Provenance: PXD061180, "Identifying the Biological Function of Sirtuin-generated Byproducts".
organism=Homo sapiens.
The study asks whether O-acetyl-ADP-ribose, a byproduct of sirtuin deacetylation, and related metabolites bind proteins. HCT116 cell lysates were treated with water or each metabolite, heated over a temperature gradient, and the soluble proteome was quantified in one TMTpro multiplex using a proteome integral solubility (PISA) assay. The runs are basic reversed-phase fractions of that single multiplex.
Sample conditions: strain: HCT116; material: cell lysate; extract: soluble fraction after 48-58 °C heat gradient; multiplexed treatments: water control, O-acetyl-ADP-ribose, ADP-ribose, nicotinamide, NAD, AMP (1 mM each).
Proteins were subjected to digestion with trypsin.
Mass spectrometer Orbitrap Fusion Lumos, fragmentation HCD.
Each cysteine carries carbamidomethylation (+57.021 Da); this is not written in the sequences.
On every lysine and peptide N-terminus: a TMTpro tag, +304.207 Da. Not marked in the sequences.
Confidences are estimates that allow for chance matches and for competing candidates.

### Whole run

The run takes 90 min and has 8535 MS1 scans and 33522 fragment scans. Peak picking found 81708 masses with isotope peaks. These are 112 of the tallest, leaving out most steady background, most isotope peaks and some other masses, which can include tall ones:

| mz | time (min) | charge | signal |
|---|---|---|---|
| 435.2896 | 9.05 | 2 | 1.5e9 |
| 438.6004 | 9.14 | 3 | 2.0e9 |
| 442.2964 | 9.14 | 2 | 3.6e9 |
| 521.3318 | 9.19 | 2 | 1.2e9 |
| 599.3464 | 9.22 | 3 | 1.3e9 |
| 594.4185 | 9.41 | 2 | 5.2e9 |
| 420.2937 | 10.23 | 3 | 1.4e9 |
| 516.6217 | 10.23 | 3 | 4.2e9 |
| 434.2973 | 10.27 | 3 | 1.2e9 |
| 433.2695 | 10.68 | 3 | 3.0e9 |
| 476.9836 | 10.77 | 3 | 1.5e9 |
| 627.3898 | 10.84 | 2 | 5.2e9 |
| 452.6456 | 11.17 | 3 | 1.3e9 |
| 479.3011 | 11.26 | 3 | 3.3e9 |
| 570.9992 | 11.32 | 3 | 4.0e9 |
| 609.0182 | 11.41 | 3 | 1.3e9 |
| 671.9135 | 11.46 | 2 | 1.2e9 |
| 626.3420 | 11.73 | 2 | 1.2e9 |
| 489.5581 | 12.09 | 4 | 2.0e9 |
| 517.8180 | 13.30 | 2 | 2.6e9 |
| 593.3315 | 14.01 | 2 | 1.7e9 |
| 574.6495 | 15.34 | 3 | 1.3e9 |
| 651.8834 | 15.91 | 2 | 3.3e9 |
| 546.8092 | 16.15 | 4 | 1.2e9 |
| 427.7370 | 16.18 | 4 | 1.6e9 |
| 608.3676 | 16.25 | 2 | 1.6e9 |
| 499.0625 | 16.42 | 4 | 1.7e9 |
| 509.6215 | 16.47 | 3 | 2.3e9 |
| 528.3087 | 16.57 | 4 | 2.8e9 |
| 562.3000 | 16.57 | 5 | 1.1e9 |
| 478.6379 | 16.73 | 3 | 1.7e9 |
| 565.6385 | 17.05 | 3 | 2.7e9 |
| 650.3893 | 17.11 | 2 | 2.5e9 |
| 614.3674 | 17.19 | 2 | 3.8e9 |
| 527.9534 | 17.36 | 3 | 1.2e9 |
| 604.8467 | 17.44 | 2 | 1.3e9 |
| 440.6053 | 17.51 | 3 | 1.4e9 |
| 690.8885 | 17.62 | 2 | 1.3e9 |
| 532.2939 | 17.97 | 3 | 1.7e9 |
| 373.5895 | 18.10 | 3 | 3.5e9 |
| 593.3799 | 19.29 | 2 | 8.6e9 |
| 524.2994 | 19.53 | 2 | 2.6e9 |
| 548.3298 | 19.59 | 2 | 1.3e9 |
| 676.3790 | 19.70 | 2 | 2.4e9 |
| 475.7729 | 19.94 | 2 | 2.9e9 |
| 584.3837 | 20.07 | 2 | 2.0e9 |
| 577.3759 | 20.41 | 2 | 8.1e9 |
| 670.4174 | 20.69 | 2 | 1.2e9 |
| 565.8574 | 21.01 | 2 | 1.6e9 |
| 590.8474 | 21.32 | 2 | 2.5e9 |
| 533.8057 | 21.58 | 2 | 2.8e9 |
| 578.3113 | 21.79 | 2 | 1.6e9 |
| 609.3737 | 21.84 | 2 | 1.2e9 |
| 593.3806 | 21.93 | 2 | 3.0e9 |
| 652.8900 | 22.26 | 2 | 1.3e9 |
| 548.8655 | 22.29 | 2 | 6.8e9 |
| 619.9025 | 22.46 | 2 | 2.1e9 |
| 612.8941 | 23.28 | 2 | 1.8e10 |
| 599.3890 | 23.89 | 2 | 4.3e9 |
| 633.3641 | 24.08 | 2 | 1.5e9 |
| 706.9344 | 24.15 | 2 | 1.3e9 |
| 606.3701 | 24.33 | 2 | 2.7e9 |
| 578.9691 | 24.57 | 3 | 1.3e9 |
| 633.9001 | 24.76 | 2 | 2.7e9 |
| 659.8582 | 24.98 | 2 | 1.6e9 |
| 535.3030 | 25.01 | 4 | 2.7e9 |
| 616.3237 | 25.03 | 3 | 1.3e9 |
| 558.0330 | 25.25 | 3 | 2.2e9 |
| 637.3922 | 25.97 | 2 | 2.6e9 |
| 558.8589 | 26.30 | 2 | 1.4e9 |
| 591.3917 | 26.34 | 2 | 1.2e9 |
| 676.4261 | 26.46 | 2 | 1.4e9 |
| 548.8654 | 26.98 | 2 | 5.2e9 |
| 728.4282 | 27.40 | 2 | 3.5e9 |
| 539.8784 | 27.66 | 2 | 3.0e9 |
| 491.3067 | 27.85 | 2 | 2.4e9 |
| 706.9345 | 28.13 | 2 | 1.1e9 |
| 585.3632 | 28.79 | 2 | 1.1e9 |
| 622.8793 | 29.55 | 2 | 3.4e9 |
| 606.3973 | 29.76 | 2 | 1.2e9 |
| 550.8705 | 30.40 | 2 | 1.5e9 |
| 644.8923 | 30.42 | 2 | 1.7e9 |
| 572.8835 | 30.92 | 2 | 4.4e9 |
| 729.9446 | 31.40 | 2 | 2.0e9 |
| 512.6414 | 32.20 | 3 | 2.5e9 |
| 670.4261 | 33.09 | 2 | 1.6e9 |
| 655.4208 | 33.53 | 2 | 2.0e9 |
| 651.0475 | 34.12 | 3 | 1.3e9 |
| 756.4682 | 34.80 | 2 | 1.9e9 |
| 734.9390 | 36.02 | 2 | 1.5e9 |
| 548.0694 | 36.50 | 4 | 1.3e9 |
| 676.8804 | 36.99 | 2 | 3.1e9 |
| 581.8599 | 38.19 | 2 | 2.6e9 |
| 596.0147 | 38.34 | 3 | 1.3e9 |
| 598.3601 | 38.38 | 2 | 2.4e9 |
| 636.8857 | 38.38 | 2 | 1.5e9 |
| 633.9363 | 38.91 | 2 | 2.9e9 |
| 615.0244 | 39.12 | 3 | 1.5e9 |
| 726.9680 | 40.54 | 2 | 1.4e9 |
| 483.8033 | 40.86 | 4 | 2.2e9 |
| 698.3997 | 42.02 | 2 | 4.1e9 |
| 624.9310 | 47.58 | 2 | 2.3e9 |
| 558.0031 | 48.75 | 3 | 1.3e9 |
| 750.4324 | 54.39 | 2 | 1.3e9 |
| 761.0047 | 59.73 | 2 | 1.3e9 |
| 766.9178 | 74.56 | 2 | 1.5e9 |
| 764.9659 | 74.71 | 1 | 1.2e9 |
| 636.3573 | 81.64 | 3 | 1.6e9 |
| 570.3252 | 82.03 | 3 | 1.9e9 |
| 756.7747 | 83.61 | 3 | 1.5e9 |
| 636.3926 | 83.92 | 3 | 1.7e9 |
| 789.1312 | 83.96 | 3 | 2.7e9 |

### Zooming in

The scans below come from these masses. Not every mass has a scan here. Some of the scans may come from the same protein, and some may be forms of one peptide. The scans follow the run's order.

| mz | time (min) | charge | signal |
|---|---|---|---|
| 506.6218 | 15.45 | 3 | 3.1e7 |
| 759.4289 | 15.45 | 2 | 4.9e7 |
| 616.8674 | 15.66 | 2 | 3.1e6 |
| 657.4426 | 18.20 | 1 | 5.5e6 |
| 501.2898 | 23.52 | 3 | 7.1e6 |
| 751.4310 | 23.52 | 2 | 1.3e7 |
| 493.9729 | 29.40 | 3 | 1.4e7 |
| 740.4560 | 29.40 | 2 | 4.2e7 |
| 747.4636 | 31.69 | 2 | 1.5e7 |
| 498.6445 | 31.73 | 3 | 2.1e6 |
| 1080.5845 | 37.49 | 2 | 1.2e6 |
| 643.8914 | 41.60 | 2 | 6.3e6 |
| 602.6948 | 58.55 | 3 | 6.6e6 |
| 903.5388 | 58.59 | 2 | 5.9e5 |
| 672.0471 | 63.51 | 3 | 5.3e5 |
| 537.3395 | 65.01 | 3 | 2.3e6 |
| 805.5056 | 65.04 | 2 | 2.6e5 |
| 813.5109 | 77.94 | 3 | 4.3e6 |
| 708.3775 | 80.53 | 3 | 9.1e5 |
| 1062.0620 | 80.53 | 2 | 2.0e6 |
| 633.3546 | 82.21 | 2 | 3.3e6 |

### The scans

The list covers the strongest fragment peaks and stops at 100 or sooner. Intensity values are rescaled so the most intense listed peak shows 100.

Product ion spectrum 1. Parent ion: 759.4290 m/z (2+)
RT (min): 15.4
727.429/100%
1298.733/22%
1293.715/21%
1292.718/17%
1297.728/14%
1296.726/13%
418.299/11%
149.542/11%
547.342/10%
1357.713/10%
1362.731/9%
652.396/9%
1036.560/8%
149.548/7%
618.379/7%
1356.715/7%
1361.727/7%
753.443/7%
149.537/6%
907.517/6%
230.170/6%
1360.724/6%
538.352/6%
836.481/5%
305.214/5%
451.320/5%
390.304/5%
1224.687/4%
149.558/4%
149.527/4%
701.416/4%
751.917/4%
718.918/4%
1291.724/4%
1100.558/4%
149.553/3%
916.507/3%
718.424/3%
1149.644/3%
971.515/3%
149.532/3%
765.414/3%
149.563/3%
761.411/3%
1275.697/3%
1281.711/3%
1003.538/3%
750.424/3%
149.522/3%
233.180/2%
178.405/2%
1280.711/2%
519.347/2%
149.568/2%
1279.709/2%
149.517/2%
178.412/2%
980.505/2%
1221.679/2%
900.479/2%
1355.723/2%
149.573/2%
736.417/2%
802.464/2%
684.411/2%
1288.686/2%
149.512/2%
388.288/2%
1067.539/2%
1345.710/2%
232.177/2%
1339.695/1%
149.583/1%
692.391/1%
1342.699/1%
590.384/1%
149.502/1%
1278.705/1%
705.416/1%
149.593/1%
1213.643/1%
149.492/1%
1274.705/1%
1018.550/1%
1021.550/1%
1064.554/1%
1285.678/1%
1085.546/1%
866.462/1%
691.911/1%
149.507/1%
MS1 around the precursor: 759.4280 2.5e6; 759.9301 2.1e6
Marked peaks:
451.320,y1
538.352,y2
652.396,y3
753.443,y4
900.479,y5
971.515,y6
1100.558,y7
418.299,b1
547.342,b2
618.379,b3
765.414,b4
866.462,b5
980.505,b6
1067.539,b7
736.417,y4-NH3
836.481,y5-CH4SO
907.517,y6-CH4SO
1036.560,y7-CH4SO
701.416,b4-CH4SO
802.464,b5-CH4SO
916.507,b6-CH4SO
1003.538,b7-CH4SO
390.304,a1
519.347,a2
590.384,a3
727.429,parent-CH4SO++
750.424,parent-H2O++
305.214,tag ion
Potential peptides:
#1 LEAM[+15.9949]TNSK (firm)
Protein: Vinculin (VCL, P18206)

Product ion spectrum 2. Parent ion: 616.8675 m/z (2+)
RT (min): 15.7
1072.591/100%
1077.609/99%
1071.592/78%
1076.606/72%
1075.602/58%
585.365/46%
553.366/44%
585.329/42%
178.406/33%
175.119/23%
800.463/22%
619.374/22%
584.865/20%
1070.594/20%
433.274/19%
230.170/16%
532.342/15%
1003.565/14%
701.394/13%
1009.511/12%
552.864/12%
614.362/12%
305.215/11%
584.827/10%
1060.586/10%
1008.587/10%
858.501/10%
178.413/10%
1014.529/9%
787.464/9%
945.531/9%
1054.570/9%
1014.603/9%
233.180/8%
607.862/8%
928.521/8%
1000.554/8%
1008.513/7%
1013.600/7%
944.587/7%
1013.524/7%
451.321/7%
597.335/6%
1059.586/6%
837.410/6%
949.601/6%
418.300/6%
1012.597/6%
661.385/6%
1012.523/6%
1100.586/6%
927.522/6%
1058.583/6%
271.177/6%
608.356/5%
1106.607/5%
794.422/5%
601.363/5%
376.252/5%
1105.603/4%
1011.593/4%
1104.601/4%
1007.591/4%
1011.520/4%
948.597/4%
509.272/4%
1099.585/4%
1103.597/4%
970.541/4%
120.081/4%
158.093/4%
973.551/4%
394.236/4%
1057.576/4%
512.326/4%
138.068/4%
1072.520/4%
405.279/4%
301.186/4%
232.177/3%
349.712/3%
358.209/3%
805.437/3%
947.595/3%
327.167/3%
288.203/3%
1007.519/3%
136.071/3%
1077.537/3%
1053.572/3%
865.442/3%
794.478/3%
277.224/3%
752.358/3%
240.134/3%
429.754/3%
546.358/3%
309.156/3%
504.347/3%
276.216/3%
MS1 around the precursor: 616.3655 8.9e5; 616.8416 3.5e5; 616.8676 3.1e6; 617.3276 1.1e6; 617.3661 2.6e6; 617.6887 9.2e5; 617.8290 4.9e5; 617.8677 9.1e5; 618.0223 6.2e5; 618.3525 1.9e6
Marked peaks:
175.119,y1
288.203,y2
614.362,y6
701.394,y7
800.463,y8
433.274,b1
532.342,b2
619.374,b3
787.464,b5
858.501,b6
945.531,b7
158.093,y1-NH3
271.177,y2-NH3
358.209,y3-NH3
597.335,y6-NH3
601.363,b3-H2O
927.522,b7-H2O
405.279,a1
504.347,a2
607.862,parent-H2O++
608.356,parent-NH3++
305.215,tag ion
Potential peptides:
#1 QVSPAASLR (firm)
Protein: Protein TASOR 2 (TASOR2, Q5VWN6)

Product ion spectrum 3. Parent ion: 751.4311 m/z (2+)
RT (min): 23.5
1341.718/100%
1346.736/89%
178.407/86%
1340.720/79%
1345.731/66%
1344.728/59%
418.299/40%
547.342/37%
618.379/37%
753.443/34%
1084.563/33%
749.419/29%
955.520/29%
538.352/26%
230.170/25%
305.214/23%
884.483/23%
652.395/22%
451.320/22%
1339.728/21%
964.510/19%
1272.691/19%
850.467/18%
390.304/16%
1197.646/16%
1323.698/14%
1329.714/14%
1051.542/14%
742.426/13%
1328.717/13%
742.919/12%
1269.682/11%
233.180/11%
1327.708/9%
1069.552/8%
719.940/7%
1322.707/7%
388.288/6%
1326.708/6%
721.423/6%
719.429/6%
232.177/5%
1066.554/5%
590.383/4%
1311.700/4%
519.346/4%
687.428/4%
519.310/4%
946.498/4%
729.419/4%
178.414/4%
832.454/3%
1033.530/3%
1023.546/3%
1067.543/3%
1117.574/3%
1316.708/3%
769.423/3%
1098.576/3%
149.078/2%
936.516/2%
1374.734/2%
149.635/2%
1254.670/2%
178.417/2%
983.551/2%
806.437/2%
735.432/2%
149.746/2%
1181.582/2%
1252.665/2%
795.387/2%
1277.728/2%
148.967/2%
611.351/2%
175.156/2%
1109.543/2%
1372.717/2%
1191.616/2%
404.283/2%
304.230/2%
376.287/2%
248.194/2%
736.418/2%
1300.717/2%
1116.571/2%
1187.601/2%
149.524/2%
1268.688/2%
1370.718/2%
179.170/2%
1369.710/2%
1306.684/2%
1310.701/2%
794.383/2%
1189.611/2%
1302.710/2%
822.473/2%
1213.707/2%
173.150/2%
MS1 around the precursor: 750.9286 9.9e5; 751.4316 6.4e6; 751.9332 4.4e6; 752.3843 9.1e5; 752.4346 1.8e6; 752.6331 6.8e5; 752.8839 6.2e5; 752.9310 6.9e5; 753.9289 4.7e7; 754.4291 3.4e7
Relative to scan 1, this peptide measures about 16.00 Da lighter. The peaks in common include scan 1's b1, b2, b3, y1, y2, y3 and y4. Shifted by that mass: scan 1's b4 to 749.419, b5 to 850.467, b6 to 964.510, b7 to 1051.542, y5 to 884.483.
Marked peaks:
451.320,y1
538.352,y2
652.395,y3
753.443,y4
884.483,y5
955.520,y6
1084.563,y7
418.299,b1
547.342,b2
618.379,b3
749.419,b4
850.467,b5
964.510,b6
1051.542,b7
735.432,y4-H2O
736.418,y4-NH3
1066.554,y7-H2O
1067.543,y7-NH3
832.454,b5-H2O
946.498,b6-H2O
1033.530,b7-H2O
390.304,a1
519.346,a2
590.383,a3
721.423,a4
822.473,a5
936.516,a6
1023.546,a7
742.426,parent-H2O++
742.919,parent-NH3++
305.214,tag ion
Potential peptides:
#1 LEAMTNSK (firm)
Protein: Vinculin (VCL, P18206)

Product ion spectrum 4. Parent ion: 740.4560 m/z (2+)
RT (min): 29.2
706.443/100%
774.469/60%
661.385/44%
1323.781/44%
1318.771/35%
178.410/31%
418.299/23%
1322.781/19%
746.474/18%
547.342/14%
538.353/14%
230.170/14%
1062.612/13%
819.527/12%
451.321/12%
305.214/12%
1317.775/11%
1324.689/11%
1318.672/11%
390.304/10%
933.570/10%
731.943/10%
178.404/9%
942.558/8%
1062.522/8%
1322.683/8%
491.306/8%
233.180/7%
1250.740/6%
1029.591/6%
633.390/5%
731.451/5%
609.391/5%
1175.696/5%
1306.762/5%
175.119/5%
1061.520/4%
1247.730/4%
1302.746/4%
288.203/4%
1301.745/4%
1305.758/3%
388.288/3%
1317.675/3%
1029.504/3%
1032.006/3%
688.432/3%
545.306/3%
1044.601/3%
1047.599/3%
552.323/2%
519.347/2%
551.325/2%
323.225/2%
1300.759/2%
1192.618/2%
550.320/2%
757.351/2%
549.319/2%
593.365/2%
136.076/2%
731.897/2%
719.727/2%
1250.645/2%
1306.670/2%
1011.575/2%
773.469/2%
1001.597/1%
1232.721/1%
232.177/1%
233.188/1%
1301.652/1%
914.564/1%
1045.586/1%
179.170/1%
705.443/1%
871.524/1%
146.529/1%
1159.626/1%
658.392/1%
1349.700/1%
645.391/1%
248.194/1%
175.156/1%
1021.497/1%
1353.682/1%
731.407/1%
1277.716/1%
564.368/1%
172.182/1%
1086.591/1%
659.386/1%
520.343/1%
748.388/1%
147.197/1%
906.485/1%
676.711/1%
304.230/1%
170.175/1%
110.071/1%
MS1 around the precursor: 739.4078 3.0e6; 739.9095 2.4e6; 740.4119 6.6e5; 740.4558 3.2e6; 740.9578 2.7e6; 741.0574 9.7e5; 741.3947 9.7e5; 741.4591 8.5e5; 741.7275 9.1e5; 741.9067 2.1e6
Marked peaks:
451.321,y1
538.353,y2
609.391,y3
706.443,y4
819.527,y5
933.570,y6
1062.612,y7
418.299,b1
547.342,b2
661.385,b3
774.469,b4
871.524,b5
942.558,b6
1029.591,b7
520.343,y2-H2O
688.432,y4-H2O
1044.601,y7-H2O
1045.586,y7-NH3
1011.575,b7-H2O
390.304,a1
519.347,a2
633.390,a3
746.474,a4
914.564,a6
1001.597,a7
731.451,parent-H2O++
731.943,parent-NH3++
305.214,tag ion
Potential peptides:
#1 LENLPASK (firm)
Protein: Actin-related protein 2/3 complex subunit 2 (ARPC2, O15144)

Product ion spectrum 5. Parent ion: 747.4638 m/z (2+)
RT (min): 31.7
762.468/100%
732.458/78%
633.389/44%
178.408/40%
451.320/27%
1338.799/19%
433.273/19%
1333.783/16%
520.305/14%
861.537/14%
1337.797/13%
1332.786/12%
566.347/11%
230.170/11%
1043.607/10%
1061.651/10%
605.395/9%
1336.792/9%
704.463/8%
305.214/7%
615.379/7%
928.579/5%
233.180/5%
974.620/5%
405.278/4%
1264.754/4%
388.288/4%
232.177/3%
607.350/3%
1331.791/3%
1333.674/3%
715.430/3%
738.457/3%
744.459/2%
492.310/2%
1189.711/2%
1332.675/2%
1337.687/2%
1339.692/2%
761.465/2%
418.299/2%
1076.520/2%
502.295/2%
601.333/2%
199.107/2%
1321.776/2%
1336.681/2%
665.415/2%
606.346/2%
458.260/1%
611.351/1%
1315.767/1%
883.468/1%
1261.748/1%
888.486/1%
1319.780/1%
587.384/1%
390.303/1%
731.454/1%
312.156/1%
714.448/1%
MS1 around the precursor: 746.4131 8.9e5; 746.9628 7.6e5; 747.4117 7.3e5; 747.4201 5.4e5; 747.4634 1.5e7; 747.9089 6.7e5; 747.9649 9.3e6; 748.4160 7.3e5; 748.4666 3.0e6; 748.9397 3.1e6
Marked peaks:
451.320,y1
566.347,y2
665.415,y3
762.468,y4
861.537,y5
974.620,y6
1061.651,y7
433.273,b1
520.305,b2
633.389,b3
732.458,b4
928.579,b6
1043.607,b7
744.459,y4-H2O
502.295,b2-H2O
615.379,b3-H2O
714.448,b4-H2O
715.430,b4-NH3
405.278,a1
492.310,a2
605.395,a3
704.463,a4
738.457,parent-H2O++
312.156,int(PVD)
305.214,tag ion
Potential peptides:
#1 QSLVPVDK (firm)
Protein: FAST kinase domain-containing protein 2, mitochondrial (FASTKD2, Q9NYY8)

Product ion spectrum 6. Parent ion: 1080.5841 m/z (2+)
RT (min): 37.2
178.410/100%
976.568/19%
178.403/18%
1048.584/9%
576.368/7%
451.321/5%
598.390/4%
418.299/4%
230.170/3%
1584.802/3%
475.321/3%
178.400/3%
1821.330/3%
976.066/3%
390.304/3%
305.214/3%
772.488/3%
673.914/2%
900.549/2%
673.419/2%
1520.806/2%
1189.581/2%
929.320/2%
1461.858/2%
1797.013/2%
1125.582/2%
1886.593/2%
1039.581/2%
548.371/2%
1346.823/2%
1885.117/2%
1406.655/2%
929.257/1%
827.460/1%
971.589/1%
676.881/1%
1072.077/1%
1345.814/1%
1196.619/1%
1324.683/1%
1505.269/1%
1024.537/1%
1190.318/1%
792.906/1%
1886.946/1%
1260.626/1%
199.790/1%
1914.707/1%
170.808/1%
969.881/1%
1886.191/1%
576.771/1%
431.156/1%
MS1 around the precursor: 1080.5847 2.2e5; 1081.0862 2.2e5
Marked peaks:
451.321,y1
598.390,y2
827.460,y4
1189.581,y7
1260.626,y8
1584.802,y11
792.906,y11++
418.299,b1
475.321,b2
576.368,b3
673.419,b4
772.488,b5
900.549,b6
971.589,b7
1024.537,y6-CH4SO
1125.582,y7-CH4SO
1196.619,y8-CH4SO
1324.683,y9-CH4SO
1520.806,y11-CH4SO
390.304,a1
548.371,a3
1048.584,parent-CH4SO++
1072.077,parent-NH3++
305.214,tag ion
Potential peptides:
#1 IGTPVQATNM[+15.9949]NDFK (firm)
Protein: Thioredoxin-like protein 1 (TXNL1, O43396)

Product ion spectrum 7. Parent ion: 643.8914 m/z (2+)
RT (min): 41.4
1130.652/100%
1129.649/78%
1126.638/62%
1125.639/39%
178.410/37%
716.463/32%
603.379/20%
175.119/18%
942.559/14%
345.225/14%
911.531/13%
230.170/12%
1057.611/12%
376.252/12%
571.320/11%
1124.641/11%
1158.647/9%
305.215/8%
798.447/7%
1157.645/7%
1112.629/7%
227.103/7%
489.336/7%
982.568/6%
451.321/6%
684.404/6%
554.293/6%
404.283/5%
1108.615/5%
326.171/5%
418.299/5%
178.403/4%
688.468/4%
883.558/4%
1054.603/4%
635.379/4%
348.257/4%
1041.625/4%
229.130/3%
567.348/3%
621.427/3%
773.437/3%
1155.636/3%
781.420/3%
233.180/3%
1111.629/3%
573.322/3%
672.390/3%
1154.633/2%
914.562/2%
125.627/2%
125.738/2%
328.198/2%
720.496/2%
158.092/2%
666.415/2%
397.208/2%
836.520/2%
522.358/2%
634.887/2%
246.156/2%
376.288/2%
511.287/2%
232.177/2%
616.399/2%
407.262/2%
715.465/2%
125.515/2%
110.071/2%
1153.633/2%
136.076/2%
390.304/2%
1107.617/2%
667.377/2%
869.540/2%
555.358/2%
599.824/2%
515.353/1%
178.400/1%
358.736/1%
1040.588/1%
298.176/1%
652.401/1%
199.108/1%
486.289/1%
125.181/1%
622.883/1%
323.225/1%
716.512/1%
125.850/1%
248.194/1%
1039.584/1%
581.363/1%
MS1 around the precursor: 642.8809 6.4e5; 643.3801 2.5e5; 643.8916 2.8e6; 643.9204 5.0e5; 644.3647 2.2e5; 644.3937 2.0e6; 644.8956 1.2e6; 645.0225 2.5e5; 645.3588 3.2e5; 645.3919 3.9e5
Marked peaks:
175.119,y1
246.156,y2
345.225,y3
571.320,y5
684.404,y6
798.447,y7
911.531,y8
376.252,b1
489.336,b2
603.379,b3
716.463,b4
942.559,b6
1041.625,b7
158.092,y1-NH3
229.130,y2-NH3
328.198,y3-NH3
554.293,y5-NH3
667.377,y6-NH3
781.420,y7-NH3
348.257,a1
688.468,a4
914.562,a6
634.887,parent-H2O++
635.379,parent-NH3++
326.171,int(PEV)
397.208,int(PEVA)
305.215,tag ion
Potential peptides:
#1 ALNLPEVAR (firm)
Protein: UDP-glucose 6-dehydrogenase (UGDH, O60701)

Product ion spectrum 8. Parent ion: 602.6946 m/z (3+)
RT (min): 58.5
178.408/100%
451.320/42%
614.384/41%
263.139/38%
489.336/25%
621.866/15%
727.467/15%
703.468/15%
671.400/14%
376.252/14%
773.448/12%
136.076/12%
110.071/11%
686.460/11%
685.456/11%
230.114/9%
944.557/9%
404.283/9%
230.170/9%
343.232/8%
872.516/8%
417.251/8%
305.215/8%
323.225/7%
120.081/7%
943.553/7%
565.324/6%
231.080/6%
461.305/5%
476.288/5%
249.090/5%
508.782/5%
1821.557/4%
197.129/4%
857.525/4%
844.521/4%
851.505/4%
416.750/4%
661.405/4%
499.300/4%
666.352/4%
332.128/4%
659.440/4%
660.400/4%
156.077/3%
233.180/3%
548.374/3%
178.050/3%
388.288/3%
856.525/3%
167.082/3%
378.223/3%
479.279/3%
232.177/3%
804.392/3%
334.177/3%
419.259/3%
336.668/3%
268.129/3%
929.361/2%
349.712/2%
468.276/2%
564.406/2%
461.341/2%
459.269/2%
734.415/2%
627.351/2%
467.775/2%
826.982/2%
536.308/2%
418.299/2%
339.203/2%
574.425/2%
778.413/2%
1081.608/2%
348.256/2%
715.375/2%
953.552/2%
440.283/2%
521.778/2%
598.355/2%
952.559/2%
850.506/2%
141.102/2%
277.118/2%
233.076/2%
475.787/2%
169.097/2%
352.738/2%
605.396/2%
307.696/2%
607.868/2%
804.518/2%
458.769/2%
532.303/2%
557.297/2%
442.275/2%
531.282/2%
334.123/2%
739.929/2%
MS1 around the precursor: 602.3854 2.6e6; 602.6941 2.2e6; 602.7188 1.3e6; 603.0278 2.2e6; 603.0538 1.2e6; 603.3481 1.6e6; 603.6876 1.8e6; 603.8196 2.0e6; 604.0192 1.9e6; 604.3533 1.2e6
Marked peaks:
451.320,y1
614.384,y2
307.696,y2++
727.467,y3
376.252,b1
489.336,b2
703.468,b4
850.506,b5
685.456,b4-H2O
348.256,a1
461.341,a2
574.425,a3
136.076,imm Y
305.215,tag ion
Potential peptides:
#1 AILTM[+15.9949]TQLYK (firm)
Protein: Symplekin (SYMPK, Q92797)

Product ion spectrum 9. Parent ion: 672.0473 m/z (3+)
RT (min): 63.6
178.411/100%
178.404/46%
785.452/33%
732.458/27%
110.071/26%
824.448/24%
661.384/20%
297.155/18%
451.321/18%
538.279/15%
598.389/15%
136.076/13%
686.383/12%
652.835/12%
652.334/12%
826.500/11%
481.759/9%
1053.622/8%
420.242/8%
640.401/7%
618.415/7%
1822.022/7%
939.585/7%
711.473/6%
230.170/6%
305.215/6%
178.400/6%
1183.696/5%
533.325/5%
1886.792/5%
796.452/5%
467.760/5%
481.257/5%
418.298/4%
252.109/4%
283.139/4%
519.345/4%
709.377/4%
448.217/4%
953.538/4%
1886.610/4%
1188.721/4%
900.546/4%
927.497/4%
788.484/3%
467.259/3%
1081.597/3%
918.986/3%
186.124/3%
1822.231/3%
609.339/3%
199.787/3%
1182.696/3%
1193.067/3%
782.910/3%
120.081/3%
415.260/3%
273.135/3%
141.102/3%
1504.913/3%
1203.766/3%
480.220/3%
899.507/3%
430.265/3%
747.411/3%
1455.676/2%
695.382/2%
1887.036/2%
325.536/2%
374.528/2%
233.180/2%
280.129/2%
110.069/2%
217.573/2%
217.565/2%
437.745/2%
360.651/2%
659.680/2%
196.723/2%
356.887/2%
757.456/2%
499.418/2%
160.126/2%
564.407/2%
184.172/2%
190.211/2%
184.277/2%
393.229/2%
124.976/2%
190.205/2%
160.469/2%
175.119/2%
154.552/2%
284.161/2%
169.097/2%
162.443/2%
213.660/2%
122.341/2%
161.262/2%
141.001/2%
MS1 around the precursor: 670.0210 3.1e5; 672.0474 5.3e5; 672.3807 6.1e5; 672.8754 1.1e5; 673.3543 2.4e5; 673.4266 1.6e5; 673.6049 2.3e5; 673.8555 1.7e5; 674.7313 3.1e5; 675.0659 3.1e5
Marked peaks:
451.321,y1
598.389,y2
711.473,y3
826.500,y4
939.585,y5
1053.622,y6
420.242,b1
533.325,b2
661.384,b3
824.448,b4
481.257,b5++
538.279,b6++
652.334,b8++
796.452,a4
480.220,int(HNLD)
110.071,imm H
120.081,imm F
136.076,imm Y
305.215,tag ion
652.835,b8++ isotope
Potential peptides:
#1 DLQYHNLDLFK (firm)
Protein: FAST kinase domain-containing protein 2, mitochondrial (FASTKD2, Q9NYY8)

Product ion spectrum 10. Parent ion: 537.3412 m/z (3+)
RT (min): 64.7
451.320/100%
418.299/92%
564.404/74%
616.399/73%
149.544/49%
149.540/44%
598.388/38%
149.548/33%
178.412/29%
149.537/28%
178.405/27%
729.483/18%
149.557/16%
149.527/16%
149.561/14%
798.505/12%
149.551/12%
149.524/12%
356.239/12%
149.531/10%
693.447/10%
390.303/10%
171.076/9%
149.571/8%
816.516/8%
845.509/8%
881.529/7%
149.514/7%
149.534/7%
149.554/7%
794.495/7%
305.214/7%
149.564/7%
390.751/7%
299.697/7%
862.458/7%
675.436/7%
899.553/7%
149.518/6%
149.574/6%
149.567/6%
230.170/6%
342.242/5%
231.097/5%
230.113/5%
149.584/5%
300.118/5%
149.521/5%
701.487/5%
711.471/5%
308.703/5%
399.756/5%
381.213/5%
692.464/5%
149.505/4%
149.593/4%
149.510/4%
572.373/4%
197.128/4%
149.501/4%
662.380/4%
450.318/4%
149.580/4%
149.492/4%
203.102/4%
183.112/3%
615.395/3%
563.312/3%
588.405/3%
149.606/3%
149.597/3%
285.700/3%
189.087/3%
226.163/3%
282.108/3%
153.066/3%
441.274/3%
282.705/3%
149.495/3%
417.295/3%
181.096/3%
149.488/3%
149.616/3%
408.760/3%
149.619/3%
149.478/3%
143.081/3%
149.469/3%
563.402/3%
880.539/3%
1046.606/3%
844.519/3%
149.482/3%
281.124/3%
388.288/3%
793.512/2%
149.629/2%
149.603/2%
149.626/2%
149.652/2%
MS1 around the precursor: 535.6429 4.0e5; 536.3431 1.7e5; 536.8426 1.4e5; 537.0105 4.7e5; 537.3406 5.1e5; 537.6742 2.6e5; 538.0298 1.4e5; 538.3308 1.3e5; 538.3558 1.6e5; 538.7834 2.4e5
Marked peaks:
451.320,y1
226.163,y1++
564.404,y2
282.705,y2++
693.447,y3
794.495,y4
881.529,y5
418.299,b1
616.399,b3
729.483,b4
816.516,b5
1046.606,b7
675.436,y3-H2O
598.388,b3-H2O
711.471,b4-H2O
798.505,b5-H2O
899.553,b6-H2O
390.303,a1
588.405,a3
701.487,a4
171.076,int(ST-H2O)
189.087,int(ST)
203.102,int(TQ[+0.9840]-CO)
231.097,int(TQ[+0.9840])
305.214,tag ion
Potential peptides:
#1 IPTISTQ[+0.9840]LK (good)
Protein: Vinculin (VCL, P18206)

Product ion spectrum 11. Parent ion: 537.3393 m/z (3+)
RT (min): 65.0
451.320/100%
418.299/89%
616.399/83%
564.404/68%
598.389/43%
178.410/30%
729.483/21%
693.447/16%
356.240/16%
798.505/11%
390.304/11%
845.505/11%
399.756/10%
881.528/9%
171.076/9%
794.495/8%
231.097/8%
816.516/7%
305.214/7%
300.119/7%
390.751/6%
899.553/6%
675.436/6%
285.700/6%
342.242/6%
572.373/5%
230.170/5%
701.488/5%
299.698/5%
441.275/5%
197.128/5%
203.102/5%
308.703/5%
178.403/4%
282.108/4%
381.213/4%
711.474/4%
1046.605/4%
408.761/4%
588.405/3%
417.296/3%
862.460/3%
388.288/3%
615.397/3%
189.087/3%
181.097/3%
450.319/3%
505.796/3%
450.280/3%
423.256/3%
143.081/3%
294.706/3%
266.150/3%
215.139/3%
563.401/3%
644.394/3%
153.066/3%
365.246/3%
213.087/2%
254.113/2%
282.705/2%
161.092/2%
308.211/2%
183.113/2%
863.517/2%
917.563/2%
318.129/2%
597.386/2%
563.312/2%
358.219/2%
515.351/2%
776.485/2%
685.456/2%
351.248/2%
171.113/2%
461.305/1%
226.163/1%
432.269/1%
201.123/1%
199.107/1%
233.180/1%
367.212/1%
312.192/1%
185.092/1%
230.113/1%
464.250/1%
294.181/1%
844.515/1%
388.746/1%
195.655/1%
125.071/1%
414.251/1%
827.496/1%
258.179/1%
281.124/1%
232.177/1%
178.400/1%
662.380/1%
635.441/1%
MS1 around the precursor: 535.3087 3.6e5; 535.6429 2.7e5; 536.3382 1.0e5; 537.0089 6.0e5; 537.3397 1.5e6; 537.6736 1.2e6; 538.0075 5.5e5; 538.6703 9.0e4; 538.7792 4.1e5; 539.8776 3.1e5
Same precursor as scan 10 and at about the same time. Shared peaks include scan 10's b7, y1, y1++, y2, y2++, y3, y4 and y5.
Marked peaks:
451.320,y1
226.163,y1++
564.404,y2
282.705,y2++
693.447,y3
794.495,y4
881.528,y5
418.299,b1
515.351,b2
616.399,b3
729.483,b4
816.516,b5
917.563,b6
1046.605,b7
675.436,y3-H2O
776.485,y4-H2O
388.746,y4-H2O++
863.517,y5-H2O
598.389,b3-H2O
711.474,b4-H2O
798.505,b5-H2O
899.553,b6-H2O
390.304,a1
588.405,a3
701.488,a4
161.092,int(ST-CO)
171.076,int(ST-H2O)
171.113,int(PT-CO)
181.097,int(PT-H2O)
183.113,int(IS-H2O)
189.087,int(ST)
197.128,int(TI-H2O)
199.107,int(PT)
201.123,int(IS)
203.102,int(TQ[+0.9840]-CO)
213.087,int(TQ[+0.9840]-H2O)
215.139,int(TI)
231.097,int(TQ[+0.9840])
294.181,int(PTI-H2O)
300.119,int(STQ[+0.9840]-H2O)
312.192,int(PTI)
318.129,int(STQ[+0.9840])
305.214,tag ion
Potential peptides:
#1 IPTISTQ[+0.9840]LK (firm)
Protein: Vinculin (VCL, P18206)

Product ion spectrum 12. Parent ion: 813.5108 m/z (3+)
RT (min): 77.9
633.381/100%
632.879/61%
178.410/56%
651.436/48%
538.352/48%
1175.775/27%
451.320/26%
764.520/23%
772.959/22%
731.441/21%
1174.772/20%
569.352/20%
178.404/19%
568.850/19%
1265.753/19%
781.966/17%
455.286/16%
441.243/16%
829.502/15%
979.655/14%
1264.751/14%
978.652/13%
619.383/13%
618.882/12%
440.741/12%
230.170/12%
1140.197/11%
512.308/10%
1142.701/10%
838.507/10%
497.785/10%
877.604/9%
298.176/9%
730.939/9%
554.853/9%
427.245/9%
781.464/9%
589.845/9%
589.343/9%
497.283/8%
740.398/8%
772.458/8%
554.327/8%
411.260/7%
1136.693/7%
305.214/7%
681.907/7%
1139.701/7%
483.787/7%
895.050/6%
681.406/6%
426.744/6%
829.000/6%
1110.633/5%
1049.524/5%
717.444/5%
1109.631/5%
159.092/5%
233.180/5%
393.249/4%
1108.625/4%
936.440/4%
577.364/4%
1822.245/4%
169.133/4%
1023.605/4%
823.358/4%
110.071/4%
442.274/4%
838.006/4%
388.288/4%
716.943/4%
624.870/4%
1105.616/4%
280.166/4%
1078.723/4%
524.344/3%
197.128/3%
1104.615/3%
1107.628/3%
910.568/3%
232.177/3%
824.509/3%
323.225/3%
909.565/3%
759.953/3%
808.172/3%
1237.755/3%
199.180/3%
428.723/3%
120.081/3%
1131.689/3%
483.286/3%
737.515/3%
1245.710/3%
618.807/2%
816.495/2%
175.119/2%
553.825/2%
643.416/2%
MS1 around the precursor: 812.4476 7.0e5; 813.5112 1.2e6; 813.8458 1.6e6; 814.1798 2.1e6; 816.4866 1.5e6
Marked peaks:
451.320,y1
538.352,y2
651.436,y3
764.520,y4
877.604,y5
978.652,y6
1174.772,y8
737.515,b1
909.565,b3
455.286,b3++
1023.605,b4
512.308,b4++
1136.693,b5
568.850,b5++
1264.751,b6
632.879,b6++
681.406,b7++
730.939,b8++
781.464,b9++
838.006,b10++
772.458,b9-H2O++
829.000,b10-H2O++
280.166,int(PVT-H2O)
298.176,int(PVT)
411.260,int(PVTL)
524.344,int(PVTLI)
305.214,tag ion
569.352,b5++ isotope
681.907,b7++ isotope
781.966,b9++ isotope
910.568,b3 isotope
979.655,y6 isotope
1175.775,y8 isotope
1265.753,b6 isotope
Potential peptides:
#1 KGDNLQPVTLILSK (firm)
Protein: Protein TASOR 2 (TASOR2, Q5VWN6)

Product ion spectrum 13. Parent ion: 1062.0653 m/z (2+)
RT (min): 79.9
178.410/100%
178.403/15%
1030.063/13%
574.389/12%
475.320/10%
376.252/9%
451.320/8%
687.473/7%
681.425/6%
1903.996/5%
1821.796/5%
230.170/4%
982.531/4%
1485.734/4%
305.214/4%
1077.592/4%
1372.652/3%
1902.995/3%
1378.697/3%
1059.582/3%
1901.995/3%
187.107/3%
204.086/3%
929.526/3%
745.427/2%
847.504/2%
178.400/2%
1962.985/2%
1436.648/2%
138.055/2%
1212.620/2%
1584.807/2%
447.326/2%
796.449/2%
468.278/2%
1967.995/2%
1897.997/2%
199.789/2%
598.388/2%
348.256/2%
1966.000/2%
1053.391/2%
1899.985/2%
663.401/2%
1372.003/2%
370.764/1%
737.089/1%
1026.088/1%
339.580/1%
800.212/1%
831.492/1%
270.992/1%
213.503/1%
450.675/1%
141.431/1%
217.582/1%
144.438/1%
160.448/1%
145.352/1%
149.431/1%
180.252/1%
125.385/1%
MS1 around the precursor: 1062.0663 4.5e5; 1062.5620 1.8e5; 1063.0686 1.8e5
Marked peaks:
451.320,y1
598.388,y2
745.427,y3
1436.648,y8
376.252,b1
475.320,b2
574.389,b3
687.473,b4
847.504,b5
1077.592,b7
1378.697,b9
681.425,y3-CH4SO
796.449,y4-CH4SO
982.531,y5-CH4SO
1212.620,y7-CH4SO
1372.652,y8-CH4SO
1485.734,y9-CH4SO
1584.807,y10-CH4SO
1059.582,b7-H2O
348.256,a1
447.326,a2
1030.063,parent-CH4SO++
305.214,tag ion
Potential peptides:
#1 AVVICTEWDM[+15.9949]FK (firm)
Protein: UDP-glucose 6-dehydrogenase (UGDH, O60701)

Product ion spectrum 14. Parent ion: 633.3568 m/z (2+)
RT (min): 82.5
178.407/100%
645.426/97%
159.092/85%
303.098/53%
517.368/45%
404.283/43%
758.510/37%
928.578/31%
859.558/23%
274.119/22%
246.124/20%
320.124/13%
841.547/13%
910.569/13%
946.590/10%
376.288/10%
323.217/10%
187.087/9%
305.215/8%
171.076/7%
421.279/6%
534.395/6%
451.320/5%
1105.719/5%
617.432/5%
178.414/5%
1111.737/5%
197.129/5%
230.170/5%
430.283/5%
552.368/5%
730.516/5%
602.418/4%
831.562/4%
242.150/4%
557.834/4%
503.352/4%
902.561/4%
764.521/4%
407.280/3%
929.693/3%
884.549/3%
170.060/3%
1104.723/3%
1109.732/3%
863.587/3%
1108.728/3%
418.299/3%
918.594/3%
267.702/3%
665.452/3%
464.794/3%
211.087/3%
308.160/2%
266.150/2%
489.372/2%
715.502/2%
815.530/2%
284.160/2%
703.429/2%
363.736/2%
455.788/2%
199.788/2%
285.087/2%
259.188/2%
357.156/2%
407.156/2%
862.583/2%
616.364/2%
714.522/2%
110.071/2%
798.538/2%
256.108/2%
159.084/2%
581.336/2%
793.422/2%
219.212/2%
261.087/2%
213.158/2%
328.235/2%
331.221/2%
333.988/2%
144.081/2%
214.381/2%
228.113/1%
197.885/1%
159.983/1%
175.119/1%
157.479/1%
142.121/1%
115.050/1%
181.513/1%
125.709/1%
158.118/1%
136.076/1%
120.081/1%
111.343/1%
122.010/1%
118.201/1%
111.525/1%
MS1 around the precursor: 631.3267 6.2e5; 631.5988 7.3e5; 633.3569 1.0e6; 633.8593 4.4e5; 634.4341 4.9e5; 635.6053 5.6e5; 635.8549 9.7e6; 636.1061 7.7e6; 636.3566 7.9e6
Marked peaks:
320.124,y2
407.156,y3
404.283,b1
517.368,b2
645.426,b3
758.510,b4
859.558,b5
946.590,b6
841.547,b5-H2O
928.578,b6-H2O
376.288,a1
489.372,a2
617.432,a3
730.516,a4
831.562,a5
918.594,a6
242.150,int(LQ)
246.124,int(SW-CO)
256.108,int(SW-H2O)
274.119,int(SW)
159.092,imm W
305.215,tag ion
Potential peptides:
#1 VLQLTSWD (firm)
Protein: Vinculin (VCL, P18206)

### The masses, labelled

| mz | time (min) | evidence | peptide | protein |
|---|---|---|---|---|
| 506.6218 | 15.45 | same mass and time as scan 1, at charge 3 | LEAM[+15.9949]TNSK | VCL |
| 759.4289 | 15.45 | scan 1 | LEAM[+15.9949]TNSK | VCL |
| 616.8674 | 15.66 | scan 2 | QVSPAASLR | TASOR2 |
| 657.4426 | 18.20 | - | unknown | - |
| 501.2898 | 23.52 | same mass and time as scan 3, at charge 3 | LEAMTNSK | VCL |
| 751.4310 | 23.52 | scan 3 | LEAMTNSK | VCL |
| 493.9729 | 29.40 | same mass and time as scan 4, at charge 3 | LENLPASK | ARPC2 |
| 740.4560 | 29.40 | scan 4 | LENLPASK | ARPC2 |
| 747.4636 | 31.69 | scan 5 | QSLVPVDK | FASTKD2 |
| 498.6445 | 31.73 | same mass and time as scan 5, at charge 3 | QSLVPVDK | FASTKD2 |
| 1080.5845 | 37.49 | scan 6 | IGTPVQATNM[+15.9949]NDFK | TXNL1 |
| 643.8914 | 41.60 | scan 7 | ALNLPEVAR | UGDH |
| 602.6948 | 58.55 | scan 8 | AILTM[+15.9949]TQLYK | SYMPK |
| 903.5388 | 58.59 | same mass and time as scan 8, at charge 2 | AILTM[+15.9949]TQLYK | SYMPK |
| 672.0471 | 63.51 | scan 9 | DLQYHNLDLFK | FASTKD2 |
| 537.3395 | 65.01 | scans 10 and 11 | IPTISTQ[+0.9840]LK | VCL |
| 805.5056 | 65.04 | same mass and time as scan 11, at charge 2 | IPTISTQ[+0.9840]LK | VCL |
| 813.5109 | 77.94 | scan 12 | KGDNLQPVTLILSK | TASOR2 |
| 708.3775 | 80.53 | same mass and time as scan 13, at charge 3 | AVVICTEWDM[+15.9949]FK | UGDH |
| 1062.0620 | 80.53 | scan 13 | AVVICTEWDM[+15.9949]FK | UGDH |
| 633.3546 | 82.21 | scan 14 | VLQLTSWD | VCL |

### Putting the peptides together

- Scans 1, 3, 10, 11 and 14: 3 peptides of Vinculin (VCL, P18206). These scans cover residues 247-254, 374-381 and 1056-1064 of its 1134 residues.
- Scans 2 and 12: 2 peptides of Protein TASOR 2 (TASOR2, Q5VWN6). These scans cover residues 1085-1093 and 1360-1373 of its 2430 residues.
- Scans 5 and 9: 2 peptides of FAST kinase domain-containing protein 2, mitochondrial (FASTKD2, Q9NYY8). These scans cover residues 118-125 and 391-401 of its 710 residues.
- Scans 7 and 13: 2 peptides of UDP-glucose 6-dehydrogenase (UGDH, O60701). These scans cover residues 290-298 and 410-421 of its 494 residues.